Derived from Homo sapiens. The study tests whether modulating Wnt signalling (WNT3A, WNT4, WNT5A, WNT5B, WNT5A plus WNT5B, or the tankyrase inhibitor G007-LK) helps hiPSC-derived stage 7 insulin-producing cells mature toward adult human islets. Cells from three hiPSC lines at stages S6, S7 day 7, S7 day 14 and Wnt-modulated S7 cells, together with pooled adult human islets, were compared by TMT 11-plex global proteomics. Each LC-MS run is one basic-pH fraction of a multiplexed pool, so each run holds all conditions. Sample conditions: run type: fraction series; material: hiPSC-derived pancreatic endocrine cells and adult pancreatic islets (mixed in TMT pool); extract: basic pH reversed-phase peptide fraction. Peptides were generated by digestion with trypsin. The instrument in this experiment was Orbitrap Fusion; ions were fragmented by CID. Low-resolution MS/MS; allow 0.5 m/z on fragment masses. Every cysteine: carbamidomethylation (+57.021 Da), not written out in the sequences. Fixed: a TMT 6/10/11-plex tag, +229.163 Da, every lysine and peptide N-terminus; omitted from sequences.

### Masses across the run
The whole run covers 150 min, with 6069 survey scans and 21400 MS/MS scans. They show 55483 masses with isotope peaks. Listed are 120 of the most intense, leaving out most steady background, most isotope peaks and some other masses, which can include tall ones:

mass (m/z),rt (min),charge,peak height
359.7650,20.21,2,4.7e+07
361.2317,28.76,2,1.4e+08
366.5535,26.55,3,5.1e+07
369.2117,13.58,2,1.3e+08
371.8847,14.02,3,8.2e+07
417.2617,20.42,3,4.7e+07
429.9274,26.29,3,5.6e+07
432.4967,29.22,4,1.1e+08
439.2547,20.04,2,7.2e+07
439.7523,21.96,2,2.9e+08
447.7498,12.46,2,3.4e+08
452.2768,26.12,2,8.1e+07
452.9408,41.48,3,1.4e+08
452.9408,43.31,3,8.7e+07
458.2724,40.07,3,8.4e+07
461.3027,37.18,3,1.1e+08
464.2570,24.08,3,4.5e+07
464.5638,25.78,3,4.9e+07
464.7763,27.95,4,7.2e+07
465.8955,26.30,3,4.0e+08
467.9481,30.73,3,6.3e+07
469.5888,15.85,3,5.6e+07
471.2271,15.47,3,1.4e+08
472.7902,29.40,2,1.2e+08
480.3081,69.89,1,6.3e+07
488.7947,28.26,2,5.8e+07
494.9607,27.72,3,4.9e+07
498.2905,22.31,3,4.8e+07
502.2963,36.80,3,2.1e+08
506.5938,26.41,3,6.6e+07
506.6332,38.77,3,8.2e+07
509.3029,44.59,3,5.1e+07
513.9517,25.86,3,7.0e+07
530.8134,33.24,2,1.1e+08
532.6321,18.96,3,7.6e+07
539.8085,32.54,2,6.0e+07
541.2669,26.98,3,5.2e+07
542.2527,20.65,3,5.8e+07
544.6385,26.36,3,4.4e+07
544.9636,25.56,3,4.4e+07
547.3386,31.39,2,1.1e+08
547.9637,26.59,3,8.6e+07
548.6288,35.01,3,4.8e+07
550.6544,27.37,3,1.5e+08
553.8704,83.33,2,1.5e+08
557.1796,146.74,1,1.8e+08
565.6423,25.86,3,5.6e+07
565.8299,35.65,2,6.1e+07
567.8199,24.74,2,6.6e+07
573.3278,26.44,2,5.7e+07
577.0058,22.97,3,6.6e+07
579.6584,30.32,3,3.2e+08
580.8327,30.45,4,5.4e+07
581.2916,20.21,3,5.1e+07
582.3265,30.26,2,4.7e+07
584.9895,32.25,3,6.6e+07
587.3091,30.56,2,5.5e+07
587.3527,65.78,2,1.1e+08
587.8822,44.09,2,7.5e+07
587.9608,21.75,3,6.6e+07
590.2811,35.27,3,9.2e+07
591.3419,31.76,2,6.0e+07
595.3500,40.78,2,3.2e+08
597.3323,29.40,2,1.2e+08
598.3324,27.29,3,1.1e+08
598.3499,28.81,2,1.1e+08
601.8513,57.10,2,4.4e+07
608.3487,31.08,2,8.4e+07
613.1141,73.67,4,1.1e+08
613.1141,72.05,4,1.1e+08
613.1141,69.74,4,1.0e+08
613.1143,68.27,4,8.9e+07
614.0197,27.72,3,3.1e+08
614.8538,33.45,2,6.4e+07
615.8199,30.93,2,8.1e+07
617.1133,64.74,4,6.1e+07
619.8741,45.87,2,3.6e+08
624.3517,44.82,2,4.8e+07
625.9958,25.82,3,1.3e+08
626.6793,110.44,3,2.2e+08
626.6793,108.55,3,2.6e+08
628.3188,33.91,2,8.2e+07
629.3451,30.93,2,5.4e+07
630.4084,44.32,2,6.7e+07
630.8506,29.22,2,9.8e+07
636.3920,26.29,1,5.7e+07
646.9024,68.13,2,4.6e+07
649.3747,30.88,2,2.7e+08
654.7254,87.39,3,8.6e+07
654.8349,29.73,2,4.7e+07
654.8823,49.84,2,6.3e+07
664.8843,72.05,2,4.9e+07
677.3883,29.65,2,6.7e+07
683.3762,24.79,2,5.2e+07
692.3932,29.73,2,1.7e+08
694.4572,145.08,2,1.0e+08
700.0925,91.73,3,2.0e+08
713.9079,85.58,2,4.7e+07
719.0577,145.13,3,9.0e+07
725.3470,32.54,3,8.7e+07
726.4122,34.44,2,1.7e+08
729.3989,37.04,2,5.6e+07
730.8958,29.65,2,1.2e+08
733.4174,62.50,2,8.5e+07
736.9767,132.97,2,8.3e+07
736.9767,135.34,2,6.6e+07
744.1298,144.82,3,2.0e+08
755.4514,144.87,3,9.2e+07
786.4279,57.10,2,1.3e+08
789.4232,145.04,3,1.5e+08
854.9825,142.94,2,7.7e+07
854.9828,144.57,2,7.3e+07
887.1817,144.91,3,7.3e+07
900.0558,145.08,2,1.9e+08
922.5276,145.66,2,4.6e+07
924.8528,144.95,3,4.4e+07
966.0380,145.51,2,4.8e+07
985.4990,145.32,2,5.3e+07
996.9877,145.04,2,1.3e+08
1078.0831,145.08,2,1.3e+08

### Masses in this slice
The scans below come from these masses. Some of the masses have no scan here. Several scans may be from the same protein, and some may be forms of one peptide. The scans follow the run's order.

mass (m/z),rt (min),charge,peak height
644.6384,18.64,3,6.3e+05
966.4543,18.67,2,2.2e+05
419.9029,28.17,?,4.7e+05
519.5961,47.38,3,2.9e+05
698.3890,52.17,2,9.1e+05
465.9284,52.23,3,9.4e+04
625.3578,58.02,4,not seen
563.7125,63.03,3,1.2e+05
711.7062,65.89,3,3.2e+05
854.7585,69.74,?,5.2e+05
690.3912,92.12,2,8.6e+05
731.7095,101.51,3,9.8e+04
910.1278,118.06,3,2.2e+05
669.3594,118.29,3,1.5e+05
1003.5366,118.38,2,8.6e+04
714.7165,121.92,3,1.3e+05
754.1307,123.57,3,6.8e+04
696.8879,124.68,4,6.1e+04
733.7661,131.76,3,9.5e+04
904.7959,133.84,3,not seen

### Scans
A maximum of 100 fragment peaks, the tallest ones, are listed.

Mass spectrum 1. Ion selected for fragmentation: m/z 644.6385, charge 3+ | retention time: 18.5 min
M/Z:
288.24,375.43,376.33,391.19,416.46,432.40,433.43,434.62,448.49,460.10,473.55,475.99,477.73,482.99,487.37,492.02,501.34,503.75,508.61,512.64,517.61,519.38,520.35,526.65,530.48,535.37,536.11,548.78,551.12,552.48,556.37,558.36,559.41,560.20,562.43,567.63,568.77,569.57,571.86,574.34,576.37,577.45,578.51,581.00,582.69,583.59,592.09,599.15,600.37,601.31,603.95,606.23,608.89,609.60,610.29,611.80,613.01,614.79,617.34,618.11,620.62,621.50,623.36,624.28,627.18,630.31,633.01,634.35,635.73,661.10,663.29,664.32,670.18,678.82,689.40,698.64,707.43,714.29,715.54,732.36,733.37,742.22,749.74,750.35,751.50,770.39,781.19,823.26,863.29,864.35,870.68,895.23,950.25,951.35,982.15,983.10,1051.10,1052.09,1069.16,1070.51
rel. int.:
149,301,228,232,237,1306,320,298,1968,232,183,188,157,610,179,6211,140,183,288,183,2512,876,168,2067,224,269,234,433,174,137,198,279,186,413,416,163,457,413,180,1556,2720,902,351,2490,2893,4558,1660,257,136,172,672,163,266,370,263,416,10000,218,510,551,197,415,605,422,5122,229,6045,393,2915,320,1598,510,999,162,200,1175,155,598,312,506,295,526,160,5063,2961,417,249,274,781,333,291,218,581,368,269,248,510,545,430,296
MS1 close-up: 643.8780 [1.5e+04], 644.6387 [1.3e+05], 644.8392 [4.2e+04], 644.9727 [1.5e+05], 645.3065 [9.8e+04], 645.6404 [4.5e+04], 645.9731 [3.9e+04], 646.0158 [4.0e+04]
Fragment ions: 576.37 y6; 663.29 y7; 750.35 y8; 634.35 b3; 448.49 b5 2+; 492.02 b6 2+; 592.09 b8 2+; 635.73 b9 2+; 558.36 y6-H2O; 582.69 b8-H2O 2+; 698.64 b11-H2O 2+; 432.40 y4 or y9 2+; 519.38 y5 or y11 2+; 577.45 y6 13C; 664.32 y7 13C; 751.50 y8 13C
Candidate peptides: {"EQM[Oxidation]M[Oxidation]NSSISSGSGSLR": "99%"}

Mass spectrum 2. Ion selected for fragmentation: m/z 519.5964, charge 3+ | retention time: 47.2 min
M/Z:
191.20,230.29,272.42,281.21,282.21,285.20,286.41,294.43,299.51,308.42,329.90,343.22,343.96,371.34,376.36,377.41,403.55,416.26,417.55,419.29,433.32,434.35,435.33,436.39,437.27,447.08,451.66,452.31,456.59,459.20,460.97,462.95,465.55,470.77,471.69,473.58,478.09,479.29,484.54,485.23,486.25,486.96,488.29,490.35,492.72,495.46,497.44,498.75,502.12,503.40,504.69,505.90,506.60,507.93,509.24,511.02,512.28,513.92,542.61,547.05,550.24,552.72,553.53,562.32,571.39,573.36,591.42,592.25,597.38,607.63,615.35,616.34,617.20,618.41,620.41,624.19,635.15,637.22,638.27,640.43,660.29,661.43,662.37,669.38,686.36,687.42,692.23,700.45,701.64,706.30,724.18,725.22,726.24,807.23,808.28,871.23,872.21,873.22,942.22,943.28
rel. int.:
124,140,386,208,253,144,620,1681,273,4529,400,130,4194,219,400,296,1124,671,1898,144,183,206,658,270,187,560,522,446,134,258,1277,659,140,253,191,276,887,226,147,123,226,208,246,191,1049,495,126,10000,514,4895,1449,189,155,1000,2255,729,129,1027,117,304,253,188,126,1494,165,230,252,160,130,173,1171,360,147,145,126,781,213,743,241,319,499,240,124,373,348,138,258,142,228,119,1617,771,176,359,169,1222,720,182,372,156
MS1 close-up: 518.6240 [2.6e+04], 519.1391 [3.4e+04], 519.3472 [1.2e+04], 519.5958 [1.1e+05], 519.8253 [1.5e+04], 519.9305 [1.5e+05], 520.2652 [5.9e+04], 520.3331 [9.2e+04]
Fragment ions: 550.24 y4; 637.22 y5; 724.18 y6; 871.23 y7; 942.22 y8; 478.09 b2; 615.35 b3; 308.42 b3 2+; 686.36 b4; 343.96 b4 2+; 417.55 b5 2+; 460.97 b6 2+; 504.69 b7 2+; 616.34 b3 13C; 638.27 y5 13C; 687.42 b4 13C; 725.22 y6 13C; 872.21 y7 13C; 943.28 y8 13C
Candidate peptides: {"FTHAFSSDLM[Oxidation]R": "99%"}

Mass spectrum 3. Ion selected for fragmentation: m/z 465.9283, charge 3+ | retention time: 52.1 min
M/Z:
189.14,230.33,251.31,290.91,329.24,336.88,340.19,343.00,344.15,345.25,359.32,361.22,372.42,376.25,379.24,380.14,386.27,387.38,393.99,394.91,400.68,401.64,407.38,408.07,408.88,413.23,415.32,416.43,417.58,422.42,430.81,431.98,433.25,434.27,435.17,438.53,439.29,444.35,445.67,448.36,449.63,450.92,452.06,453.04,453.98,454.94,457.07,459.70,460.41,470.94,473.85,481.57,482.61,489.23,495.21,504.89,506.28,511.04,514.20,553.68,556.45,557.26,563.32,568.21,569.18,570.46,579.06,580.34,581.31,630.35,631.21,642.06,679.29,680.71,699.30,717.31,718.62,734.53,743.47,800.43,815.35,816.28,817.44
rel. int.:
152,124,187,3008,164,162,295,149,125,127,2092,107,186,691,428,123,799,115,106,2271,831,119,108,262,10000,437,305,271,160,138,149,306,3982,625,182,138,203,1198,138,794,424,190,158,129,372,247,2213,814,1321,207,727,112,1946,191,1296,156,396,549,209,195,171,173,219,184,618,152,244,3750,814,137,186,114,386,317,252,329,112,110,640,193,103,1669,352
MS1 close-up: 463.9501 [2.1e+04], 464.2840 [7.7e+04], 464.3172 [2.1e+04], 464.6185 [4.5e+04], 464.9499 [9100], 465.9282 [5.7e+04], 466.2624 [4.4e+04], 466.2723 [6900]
Fragment ions: 376.25 y1; 433.25 y2; 580.34 y3; 290.91 y3 2+; 340.19 y4 2+; 506.28 b2; 717.31 b4; 816.28 b5; 408.88 b5 2+; 482.61 b6 2+; 415.32 y2-H2O; 563.32 y3-NH3; 699.30 b4-H2O; 359.32 b4 2+ or b1; 434.27 y2 13C; 581.31 y3 13C; 817.44 b5 13C
Candidate peptides: {"EM[Oxidation]PNVFGK": "99%"}

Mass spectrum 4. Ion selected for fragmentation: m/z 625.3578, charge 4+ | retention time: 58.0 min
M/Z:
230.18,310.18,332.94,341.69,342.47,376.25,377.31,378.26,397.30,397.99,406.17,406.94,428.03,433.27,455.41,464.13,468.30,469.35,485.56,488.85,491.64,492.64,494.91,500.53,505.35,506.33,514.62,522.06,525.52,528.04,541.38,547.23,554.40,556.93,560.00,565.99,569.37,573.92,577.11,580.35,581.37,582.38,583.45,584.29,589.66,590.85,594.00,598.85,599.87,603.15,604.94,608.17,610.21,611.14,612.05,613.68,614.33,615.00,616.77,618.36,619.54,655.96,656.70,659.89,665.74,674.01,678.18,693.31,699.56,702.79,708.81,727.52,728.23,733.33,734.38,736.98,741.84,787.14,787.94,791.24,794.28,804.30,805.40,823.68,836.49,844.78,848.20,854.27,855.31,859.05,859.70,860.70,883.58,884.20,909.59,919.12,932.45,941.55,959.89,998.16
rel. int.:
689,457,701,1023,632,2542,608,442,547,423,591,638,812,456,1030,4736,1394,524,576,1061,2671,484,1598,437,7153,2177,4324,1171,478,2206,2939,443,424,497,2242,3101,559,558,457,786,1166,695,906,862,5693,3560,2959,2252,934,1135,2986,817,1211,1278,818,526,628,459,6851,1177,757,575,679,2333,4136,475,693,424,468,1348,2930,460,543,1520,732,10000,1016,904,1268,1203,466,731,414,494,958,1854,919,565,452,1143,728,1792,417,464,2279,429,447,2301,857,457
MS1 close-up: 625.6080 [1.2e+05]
Fragment ions: 376.25 y1; 505.35 y2; 618.36 y3; 733.33 y4; 491.64 y9 3+; 787.14 y10 2+; 844.78 y11 2+; 959.89 y13 2+; 468.30 b2; 581.37 b3; 341.69 b4 2+; 464.13 b6 2+; 514.62 b7 2+; 741.84 b9 2+; 494.91 b9 3+; 791.24 b10 2+; 848.20 b11 2+; 565.99 b11 3+; 883.58 b12 2+; 589.66 b12 3+; 665.74 b14 3+; 377.31 y1 13C; 469.35 b2 13C; 506.33 y2 13C; 734.38 y4 13C
Candidate peptides: {"THLTEDTPKVNADIEK": "99%"}

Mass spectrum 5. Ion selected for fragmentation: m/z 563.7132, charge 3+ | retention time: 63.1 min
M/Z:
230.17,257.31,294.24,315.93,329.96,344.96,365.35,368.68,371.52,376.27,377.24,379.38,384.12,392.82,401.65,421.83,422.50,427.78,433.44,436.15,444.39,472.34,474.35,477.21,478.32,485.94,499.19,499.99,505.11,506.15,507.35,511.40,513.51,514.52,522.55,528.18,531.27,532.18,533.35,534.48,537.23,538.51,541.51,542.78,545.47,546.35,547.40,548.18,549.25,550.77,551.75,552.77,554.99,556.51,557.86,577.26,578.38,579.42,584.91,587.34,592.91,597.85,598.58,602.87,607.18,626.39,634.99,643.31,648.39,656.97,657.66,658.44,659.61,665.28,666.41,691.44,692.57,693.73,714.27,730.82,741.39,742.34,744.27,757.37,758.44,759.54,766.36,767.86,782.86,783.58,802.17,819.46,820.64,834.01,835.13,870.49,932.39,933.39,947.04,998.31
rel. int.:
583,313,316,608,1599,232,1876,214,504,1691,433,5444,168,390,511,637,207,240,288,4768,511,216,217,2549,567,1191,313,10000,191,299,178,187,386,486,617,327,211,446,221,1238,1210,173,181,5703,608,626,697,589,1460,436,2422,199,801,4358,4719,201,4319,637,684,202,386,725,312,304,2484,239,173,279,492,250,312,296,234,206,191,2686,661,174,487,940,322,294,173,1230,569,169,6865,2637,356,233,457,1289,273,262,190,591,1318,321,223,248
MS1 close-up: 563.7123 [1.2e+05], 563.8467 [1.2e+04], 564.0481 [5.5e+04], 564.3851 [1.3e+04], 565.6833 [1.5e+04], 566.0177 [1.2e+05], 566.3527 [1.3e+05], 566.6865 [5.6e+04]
Fragment ions: 376.27 y1; 477.21 y2; 578.38 y3; 691.44 y4; 819.46 y5; 932.39 y6; 551.75 y8 2+; 587.34 b1; 329.96 b2 2+; 757.37 b3; 379.38 b3 2+; 870.49 b4; 436.15 b4 2+; 499.99 b5 2+; 556.51 b6 2+; 607.18 b7 2+; 557.86 precursor-H2O 3+; 377.24 y1 13C; 478.32 y2 13C; 579.42 y3 13C; 692.57 y4 13C; 758.44 b3 13C; 820.64 y5 13C; 933.39 y6 13C
Candidate peptides: {"KAVIQLTTK": "99%"}

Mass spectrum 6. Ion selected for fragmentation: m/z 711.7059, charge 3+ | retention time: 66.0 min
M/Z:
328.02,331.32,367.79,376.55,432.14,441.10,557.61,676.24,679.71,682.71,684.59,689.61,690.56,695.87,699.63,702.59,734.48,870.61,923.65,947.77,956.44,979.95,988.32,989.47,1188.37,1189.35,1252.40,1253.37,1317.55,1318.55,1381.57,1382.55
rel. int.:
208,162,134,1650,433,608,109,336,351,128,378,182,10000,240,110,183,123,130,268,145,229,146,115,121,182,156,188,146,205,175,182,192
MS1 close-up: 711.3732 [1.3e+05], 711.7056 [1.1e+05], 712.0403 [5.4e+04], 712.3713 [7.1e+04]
Fragment ions: 328.02 y5 2+; 376.55 y6 2+; 441.10 y7 2+
Candidate peptides: {"VSM[Oxidation]FVLGTGDEPPPERR selected as M+1": "75%"}

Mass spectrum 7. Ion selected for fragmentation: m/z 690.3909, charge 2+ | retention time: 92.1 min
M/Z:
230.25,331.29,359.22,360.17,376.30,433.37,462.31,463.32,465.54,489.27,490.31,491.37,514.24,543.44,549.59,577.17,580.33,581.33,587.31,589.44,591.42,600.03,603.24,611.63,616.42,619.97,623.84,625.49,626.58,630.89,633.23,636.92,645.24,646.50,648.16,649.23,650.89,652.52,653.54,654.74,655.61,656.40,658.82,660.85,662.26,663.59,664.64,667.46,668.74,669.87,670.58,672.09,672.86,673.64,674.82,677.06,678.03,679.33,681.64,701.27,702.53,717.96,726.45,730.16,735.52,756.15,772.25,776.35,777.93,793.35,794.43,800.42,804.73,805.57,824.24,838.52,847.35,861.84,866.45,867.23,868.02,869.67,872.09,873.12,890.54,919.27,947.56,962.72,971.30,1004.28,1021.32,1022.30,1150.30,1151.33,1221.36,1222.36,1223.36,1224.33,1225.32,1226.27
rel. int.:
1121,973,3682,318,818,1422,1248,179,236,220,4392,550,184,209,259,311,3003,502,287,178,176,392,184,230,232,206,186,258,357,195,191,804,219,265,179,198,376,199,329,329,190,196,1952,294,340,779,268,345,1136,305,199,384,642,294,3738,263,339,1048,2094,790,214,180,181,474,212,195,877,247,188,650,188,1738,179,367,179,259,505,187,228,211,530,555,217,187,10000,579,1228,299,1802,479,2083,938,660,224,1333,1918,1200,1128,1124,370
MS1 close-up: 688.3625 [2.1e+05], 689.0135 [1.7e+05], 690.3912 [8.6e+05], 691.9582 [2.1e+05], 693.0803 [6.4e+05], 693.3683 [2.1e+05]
Relative to scan 3, this peptide measures about 16.00 Da lighter. Shared peaks include that scan's y1, y2 and y3. Moved by the same mass: scan 3's b2 to 490.31, b4 to 701.27, b5 to 800.42.
Fragment ions: 376.30 y1; 433.37 y2; 580.33 y3; 679.33 y4; 890.54 y6; 359.22 b1; 490.31 b2; 587.31 b3; 701.27 b4; 800.42 b5; 947.56 b6; 331.29 a1; 462.31 a2; 681.64 precursor-H2O 2+; 360.17 b1 13C; 491.37 b2 13C; 581.33 y3 13C
Candidate peptides: {"EMPNVFGK": "99%"}

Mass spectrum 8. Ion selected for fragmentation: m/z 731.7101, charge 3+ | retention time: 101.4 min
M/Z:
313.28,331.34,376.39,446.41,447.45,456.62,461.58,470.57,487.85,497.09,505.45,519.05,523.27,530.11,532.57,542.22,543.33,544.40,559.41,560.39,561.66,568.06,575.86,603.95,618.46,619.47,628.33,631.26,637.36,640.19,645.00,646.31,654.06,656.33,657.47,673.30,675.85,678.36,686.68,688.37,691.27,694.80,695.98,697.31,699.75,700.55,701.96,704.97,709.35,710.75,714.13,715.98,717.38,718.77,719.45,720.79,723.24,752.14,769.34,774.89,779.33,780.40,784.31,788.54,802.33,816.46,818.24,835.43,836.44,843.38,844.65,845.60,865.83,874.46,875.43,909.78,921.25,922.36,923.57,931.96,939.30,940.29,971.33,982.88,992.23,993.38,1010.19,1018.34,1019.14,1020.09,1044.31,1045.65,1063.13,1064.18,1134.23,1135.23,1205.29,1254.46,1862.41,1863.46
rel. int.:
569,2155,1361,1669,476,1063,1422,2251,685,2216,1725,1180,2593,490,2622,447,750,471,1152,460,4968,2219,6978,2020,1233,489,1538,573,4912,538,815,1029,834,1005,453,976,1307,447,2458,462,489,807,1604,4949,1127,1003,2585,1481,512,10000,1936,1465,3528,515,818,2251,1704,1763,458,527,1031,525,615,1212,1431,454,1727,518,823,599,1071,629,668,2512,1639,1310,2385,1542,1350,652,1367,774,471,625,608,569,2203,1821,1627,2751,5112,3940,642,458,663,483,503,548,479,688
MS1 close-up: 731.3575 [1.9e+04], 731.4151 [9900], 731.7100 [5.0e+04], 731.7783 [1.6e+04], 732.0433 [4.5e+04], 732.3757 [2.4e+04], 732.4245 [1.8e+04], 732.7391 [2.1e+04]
Fragment ions: 673.30 y6; 694.80 y14 2+; 818.24 y16 2+; 559.41 b3; 646.31 b4; 532.57 b8 2+; 568.06 b9 2+; 654.06 b11 2+; 1010.19 b18 2+; 313.28 y2-H2O; 543.33 y5-NH3; 788.54 b5-H2O; 1045.65 b8-H2O; 645.00 b11-H2O 2+; 752.14 b13-H2O 2+; 618.46 a4; 331.34 y2 or b1; 446.41 y3 or b2; 874.46 y17 2+ or b16 2+
Candidate peptides: {"TDLSCDAAAATTILGGDRR": "99%"}

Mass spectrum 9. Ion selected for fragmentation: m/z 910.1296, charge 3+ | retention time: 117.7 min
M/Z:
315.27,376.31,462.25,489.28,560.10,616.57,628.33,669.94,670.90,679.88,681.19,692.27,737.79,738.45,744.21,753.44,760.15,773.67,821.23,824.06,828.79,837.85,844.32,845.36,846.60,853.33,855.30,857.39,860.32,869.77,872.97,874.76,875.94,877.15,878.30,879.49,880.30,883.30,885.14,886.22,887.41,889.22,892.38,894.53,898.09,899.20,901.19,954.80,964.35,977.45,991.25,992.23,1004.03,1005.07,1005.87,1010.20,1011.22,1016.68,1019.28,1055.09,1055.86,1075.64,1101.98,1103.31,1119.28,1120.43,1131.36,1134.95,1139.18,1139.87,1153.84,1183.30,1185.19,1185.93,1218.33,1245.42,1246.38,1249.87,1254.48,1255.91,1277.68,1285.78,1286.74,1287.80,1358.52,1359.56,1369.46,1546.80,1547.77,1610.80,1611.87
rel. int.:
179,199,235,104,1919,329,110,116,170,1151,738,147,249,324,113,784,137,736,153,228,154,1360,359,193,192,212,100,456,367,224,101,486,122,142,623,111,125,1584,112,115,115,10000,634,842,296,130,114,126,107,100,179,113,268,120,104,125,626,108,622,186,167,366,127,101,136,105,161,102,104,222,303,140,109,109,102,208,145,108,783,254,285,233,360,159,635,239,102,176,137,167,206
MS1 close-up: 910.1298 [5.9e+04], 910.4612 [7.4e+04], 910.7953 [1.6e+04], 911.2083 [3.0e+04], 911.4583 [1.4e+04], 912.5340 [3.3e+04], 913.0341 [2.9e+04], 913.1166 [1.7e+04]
Fragment ions: 1254.48 y10; 560.10 b5 2+; 616.57 b6 2+; 773.67 b9 2+; 837.85 b10 2+; 1019.28 b13 2+; 1075.64 b14 2+; 1139.87 b15 2+; 1277.68 b17 2+
Candidate peptides: {"ETWKDLENAQFSEIQM[Oxidation]ER": "99%"}

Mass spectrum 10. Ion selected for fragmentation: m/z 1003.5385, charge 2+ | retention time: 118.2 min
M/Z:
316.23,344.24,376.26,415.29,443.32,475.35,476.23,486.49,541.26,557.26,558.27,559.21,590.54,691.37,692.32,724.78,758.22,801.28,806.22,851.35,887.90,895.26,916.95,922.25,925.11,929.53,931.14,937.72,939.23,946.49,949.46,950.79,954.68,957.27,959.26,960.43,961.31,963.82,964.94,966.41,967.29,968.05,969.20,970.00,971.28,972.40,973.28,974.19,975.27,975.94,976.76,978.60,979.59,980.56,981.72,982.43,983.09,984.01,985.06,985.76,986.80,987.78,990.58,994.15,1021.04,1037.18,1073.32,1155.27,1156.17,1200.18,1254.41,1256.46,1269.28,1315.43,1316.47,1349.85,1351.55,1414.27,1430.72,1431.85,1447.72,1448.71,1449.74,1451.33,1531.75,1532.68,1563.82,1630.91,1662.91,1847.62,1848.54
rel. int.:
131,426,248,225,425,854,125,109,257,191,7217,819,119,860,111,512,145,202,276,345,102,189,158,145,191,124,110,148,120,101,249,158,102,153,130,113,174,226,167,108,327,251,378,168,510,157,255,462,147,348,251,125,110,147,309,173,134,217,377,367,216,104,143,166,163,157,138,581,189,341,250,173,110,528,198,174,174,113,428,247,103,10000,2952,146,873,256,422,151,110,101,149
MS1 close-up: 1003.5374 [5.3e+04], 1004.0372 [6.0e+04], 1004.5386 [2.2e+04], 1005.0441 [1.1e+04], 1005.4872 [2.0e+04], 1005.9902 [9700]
Fragment ions: 376.26 y1; 475.35 y2; 691.37 y4; 806.22 y5; 1254.41 y8; 1448.71 y10; 724.78 y10 2+; 1563.82 y11; 344.24 b1; 443.32 b2; 558.27 b3; 851.35 b6; 1315.43 b9; 1531.75 b11; 1430.72 y10-H2O; 541.26 b3-NH3; 415.29 a2; 476.23 y2 13C; 559.21 b3 13C; 692.32 y4 13C; 1316.47 b9 13C; 1431.85 y10-H2O 13C; 1449.74 y10 13C; 1532.68 b11 13C
Candidate peptides: {"NVDPPVWYDTDVK": "99%"}

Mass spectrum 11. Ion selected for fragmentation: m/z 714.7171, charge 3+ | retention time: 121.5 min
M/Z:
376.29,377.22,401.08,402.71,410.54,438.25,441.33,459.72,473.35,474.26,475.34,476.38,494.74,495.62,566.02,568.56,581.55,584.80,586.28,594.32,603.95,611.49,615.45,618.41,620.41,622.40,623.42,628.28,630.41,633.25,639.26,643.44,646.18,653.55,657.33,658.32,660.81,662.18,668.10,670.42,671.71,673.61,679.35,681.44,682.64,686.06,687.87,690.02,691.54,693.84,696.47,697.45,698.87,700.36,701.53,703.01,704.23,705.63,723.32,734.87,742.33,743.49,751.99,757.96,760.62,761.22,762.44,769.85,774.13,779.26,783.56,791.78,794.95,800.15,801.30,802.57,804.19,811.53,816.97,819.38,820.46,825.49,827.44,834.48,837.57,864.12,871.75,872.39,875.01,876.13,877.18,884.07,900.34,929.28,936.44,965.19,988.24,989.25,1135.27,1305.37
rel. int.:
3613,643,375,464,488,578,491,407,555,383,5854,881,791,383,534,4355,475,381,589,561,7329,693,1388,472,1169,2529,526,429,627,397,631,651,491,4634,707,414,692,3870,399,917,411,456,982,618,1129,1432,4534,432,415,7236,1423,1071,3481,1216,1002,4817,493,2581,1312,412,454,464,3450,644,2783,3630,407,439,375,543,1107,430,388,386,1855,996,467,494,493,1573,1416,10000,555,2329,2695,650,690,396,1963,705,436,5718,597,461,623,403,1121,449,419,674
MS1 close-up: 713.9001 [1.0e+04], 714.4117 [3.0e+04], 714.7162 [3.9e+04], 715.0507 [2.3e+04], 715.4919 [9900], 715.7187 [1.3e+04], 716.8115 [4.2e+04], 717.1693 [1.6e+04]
Fragment ions: 376.29 y1; 475.34 y2; 622.40 y3; 723.32 y4; 837.57 y5; 743.49 y11 2+; 801.30 y12 2+; 657.33 b4; 568.56 b8 2+; 603.95 b9 2+; 653.55 b10 2+; 761.22 b12 2+; 834.48 b13 2+; 884.07 b14 2+; 751.99 b12-H2O 2+; 825.49 b13-H2O 2+; 875.01 b14-H2O 2+; 377.22 y1 13C; 476.38 y2 13C; 623.42 y3 13C
Candidate peptides: {"SQPDM[Oxidation]AIM[Oxidation]AVNTFVK": "99%"}

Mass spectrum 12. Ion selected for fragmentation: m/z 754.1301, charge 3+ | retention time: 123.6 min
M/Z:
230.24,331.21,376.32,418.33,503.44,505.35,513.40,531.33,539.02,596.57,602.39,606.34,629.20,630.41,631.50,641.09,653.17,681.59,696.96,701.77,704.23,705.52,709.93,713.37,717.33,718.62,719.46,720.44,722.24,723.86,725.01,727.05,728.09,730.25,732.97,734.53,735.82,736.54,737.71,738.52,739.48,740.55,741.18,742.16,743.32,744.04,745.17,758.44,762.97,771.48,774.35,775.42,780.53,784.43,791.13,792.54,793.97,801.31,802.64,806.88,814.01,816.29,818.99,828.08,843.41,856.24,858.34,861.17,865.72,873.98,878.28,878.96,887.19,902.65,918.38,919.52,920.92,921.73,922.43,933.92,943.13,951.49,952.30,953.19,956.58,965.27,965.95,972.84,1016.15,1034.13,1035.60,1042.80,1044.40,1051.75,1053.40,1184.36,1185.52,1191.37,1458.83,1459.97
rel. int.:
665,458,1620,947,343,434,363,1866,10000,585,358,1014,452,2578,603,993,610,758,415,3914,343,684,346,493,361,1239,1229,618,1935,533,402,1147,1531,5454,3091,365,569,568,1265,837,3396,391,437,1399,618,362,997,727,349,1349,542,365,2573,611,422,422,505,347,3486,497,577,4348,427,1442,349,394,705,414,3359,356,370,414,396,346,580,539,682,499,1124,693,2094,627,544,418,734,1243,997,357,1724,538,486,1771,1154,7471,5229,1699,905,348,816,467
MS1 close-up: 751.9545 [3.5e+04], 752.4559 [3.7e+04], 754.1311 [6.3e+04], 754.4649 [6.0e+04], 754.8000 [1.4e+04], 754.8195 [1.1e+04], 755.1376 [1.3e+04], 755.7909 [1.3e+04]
Fragment ions: 376.32 y1; 505.35 y2; 606.34 y3; 539.02 y5 2+; 653.17 y7 2+; 681.59 y8 2+; 1458.83 y9; 730.25 y9 2+; 780.53 y10 2+; 816.29 y11 2+; 865.72 y12 2+; 922.43 y13 2+; 965.95 y14 2+; 331.21 b1; 418.33 b2; 531.33 b3; 630.41 b4; 802.64 b6; 956.58 b8; 828.08 b12 2+; 943.13 b14 2+; 513.40 b3-H2O; 1051.75 b9-H2O; 503.44 a3; 771.48 b11 2+ or y10-H2O 2+; 631.50 b4 13C; 1459.97 y9 13C
Candidate peptides: {"TSLVATPGIDKLTEK": "99%"}

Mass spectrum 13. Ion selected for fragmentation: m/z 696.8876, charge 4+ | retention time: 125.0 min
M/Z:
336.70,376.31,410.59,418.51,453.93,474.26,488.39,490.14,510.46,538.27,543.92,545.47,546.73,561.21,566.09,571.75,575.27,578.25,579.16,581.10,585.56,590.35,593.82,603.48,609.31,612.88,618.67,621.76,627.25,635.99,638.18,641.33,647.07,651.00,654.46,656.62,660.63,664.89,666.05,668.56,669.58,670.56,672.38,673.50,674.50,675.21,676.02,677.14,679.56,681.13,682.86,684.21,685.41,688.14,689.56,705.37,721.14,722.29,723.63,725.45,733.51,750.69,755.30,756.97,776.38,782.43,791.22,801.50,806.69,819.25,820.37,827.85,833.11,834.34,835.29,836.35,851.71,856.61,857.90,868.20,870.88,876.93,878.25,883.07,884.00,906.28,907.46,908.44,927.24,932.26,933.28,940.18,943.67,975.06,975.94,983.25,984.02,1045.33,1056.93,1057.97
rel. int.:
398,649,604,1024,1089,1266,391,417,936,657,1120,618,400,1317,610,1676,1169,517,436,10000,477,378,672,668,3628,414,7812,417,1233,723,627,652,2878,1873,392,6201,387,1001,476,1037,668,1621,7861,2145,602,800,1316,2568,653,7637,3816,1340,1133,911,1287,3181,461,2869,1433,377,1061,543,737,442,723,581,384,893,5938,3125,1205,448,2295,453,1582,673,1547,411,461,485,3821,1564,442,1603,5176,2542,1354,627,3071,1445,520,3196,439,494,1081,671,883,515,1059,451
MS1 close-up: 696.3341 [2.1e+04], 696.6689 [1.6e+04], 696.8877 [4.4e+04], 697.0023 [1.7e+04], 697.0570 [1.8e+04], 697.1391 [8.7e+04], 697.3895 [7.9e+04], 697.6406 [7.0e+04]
Fragment ions: 575.27 y5; 672.38 y6; 819.25 y7; 932.26 y8; 1045.33 y9; 782.43 y13 2+; 833.11 y14 2+; 940.18 y16 2+; 975.94 y17 2+; 722.29 b4; 835.29 b5; 906.28 b6; 689.56 b10 2+; 806.69 b12 2+; 927.24 b14 2+; 618.67 b14 3+; 1056.93 b16 2+; 870.88 b13 2+ or b21 3+; 673.50 y6 13C; 820.37 y7 13C; 836.35 b5 13C; 907.46 b6 13C; 933.28 y8 13C
Candidate peptides: {"YISELAITTRPHQIIM[Oxidation]PSAIER": "99%"}

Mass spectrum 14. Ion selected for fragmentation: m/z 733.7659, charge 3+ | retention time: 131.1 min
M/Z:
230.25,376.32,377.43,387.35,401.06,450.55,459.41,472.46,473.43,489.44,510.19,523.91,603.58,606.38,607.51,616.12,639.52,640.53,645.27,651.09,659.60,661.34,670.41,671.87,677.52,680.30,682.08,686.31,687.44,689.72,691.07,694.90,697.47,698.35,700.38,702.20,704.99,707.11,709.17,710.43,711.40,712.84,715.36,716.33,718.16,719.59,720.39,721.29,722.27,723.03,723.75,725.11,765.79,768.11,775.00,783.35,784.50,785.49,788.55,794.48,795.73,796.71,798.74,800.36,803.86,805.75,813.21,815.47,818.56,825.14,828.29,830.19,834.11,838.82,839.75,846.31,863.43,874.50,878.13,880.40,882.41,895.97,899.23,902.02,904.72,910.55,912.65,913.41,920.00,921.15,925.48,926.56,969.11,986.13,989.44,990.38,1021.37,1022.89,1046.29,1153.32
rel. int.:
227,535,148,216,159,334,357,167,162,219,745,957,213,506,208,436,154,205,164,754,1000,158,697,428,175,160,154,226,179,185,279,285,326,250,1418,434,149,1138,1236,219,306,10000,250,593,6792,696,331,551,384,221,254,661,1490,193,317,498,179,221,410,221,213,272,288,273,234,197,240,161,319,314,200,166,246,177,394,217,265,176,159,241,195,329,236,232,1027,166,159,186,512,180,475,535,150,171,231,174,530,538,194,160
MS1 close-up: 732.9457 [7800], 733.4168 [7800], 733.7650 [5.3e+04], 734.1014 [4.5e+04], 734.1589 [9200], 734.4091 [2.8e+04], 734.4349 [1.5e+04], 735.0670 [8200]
Fragment ions: 376.32 y1; 783.35 y4; 785.49 b3; 523.91 b5 2+; 659.60 b8 2+; 709.17 b9 2+; 765.79 b10 2+; 700.38 b9-NH3 2+ or b9-H2O 2+; 377.43 y1 13C; 784.50 y4 13C
Candidate peptides: {"KTPNFPSSVLFM[Oxidation]K": "98%"}

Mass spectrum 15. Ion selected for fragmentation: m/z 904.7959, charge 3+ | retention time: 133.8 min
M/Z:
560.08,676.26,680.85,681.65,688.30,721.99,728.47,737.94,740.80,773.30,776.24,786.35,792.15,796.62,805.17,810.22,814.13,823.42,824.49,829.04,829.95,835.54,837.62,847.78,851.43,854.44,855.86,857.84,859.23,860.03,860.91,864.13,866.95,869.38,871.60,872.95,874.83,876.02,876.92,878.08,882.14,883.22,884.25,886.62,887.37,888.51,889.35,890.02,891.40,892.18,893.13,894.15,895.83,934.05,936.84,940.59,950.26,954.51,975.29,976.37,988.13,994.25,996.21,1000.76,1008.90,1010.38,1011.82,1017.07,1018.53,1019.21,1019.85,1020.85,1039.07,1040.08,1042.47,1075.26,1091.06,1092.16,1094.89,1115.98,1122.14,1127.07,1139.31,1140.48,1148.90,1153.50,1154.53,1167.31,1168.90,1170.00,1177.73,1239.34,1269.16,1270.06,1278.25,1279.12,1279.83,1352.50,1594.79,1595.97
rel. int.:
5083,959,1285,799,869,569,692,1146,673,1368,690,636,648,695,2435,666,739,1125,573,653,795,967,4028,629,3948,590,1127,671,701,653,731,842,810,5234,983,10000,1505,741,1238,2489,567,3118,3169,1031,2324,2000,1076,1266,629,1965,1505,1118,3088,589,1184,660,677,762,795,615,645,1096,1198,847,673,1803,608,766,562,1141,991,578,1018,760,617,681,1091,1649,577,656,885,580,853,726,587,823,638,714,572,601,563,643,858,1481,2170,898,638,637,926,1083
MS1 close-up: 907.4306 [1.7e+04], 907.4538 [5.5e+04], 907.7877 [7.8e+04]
Compared with scan 9, the neutral mass is about 16.00 Da lighter. Recurring here: scan 9's b5 2+, b9 2+, b10 2+ and b13 2+. Shifted by that mass, divided by the ion's charge: that scan's b17 2+ to 1270.06.
Fragment ions: 676.26 y5; 805.17 y6; 892.18 y7; 1352.50 y11; 1594.79 y13; 855.86 y14 2+; 1127.07 y16 2+; 1177.73 y17 2+; 560.08 b5 2+; 680.85 b7 2+; 737.94 b8 2+; 773.30 b9 2+; 837.62 b10 2+; 954.51 b12 2+; 1019.21 b13 2+; 1270.06 b17 2+; 1595.97 y13 13C
Candidate peptides: {"ETWKDLENAQFSEIQMER": "99%"}

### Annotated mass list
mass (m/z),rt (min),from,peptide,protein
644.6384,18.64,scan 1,EQM[Oxidation]M[Oxidation]NSSISSGSGSLR,DLG1
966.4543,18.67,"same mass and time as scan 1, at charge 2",EQM[Oxidation]M[Oxidation]NSSISSGSGSLR,DLG1
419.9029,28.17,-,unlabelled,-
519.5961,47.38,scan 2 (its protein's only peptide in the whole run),FTHAFSSDLM[Oxidation]R,TIGAR (rests on one peptide)
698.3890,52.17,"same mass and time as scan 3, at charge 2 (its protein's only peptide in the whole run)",EM[Oxidation]PNVFGK,EHD1 (rests on one peptide)
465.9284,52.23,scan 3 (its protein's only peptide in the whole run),EM[Oxidation]PNVFGK,EHD1 (rests on one peptide)
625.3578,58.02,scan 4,THLTEDTPKVNADIEK,NSDHL
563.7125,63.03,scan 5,KAVIQLTTK,HID1
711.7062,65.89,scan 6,VSM[Oxidation]FVLGTGDEPPPERR selected as M+1 (uncertain),"MYOF, if the peptide is right"
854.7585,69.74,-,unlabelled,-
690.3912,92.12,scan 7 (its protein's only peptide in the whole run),EMPNVFGK,EHD1 (rests on one peptide)
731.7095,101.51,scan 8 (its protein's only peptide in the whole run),TDLSCDAAAATTILGGDRR,NACAD (rests on one peptide)
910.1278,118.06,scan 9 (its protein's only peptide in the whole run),ETWKDLENAQFSEIQM[Oxidation]ER,TMT1B (rests on one peptide)
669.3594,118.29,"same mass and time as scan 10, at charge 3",NVDPPVWYDTDVK,HID1
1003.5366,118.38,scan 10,NVDPPVWYDTDVK,HID1
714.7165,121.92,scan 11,SQPDM[Oxidation]AIM[Oxidation]AVNTFVK,AP1B1
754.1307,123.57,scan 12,TSLVATPGIDKLTEK,HID1
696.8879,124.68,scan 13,YISELAITTRPHQIIM[Oxidation]PSAIER,USP9X
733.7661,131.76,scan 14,KTPNFPSSVLFM[Oxidation]K,MYOF
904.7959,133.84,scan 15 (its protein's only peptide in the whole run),ETWKDLENAQFSEIQMER,TMT1B (rests on one peptide)

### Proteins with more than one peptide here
- Scans 5, 10 and 12: 3 peptides of Protein HID1 (HID1, Q8IV36). These scans cover residues 12-20, 615-629 and 769-781 of its 788 residues.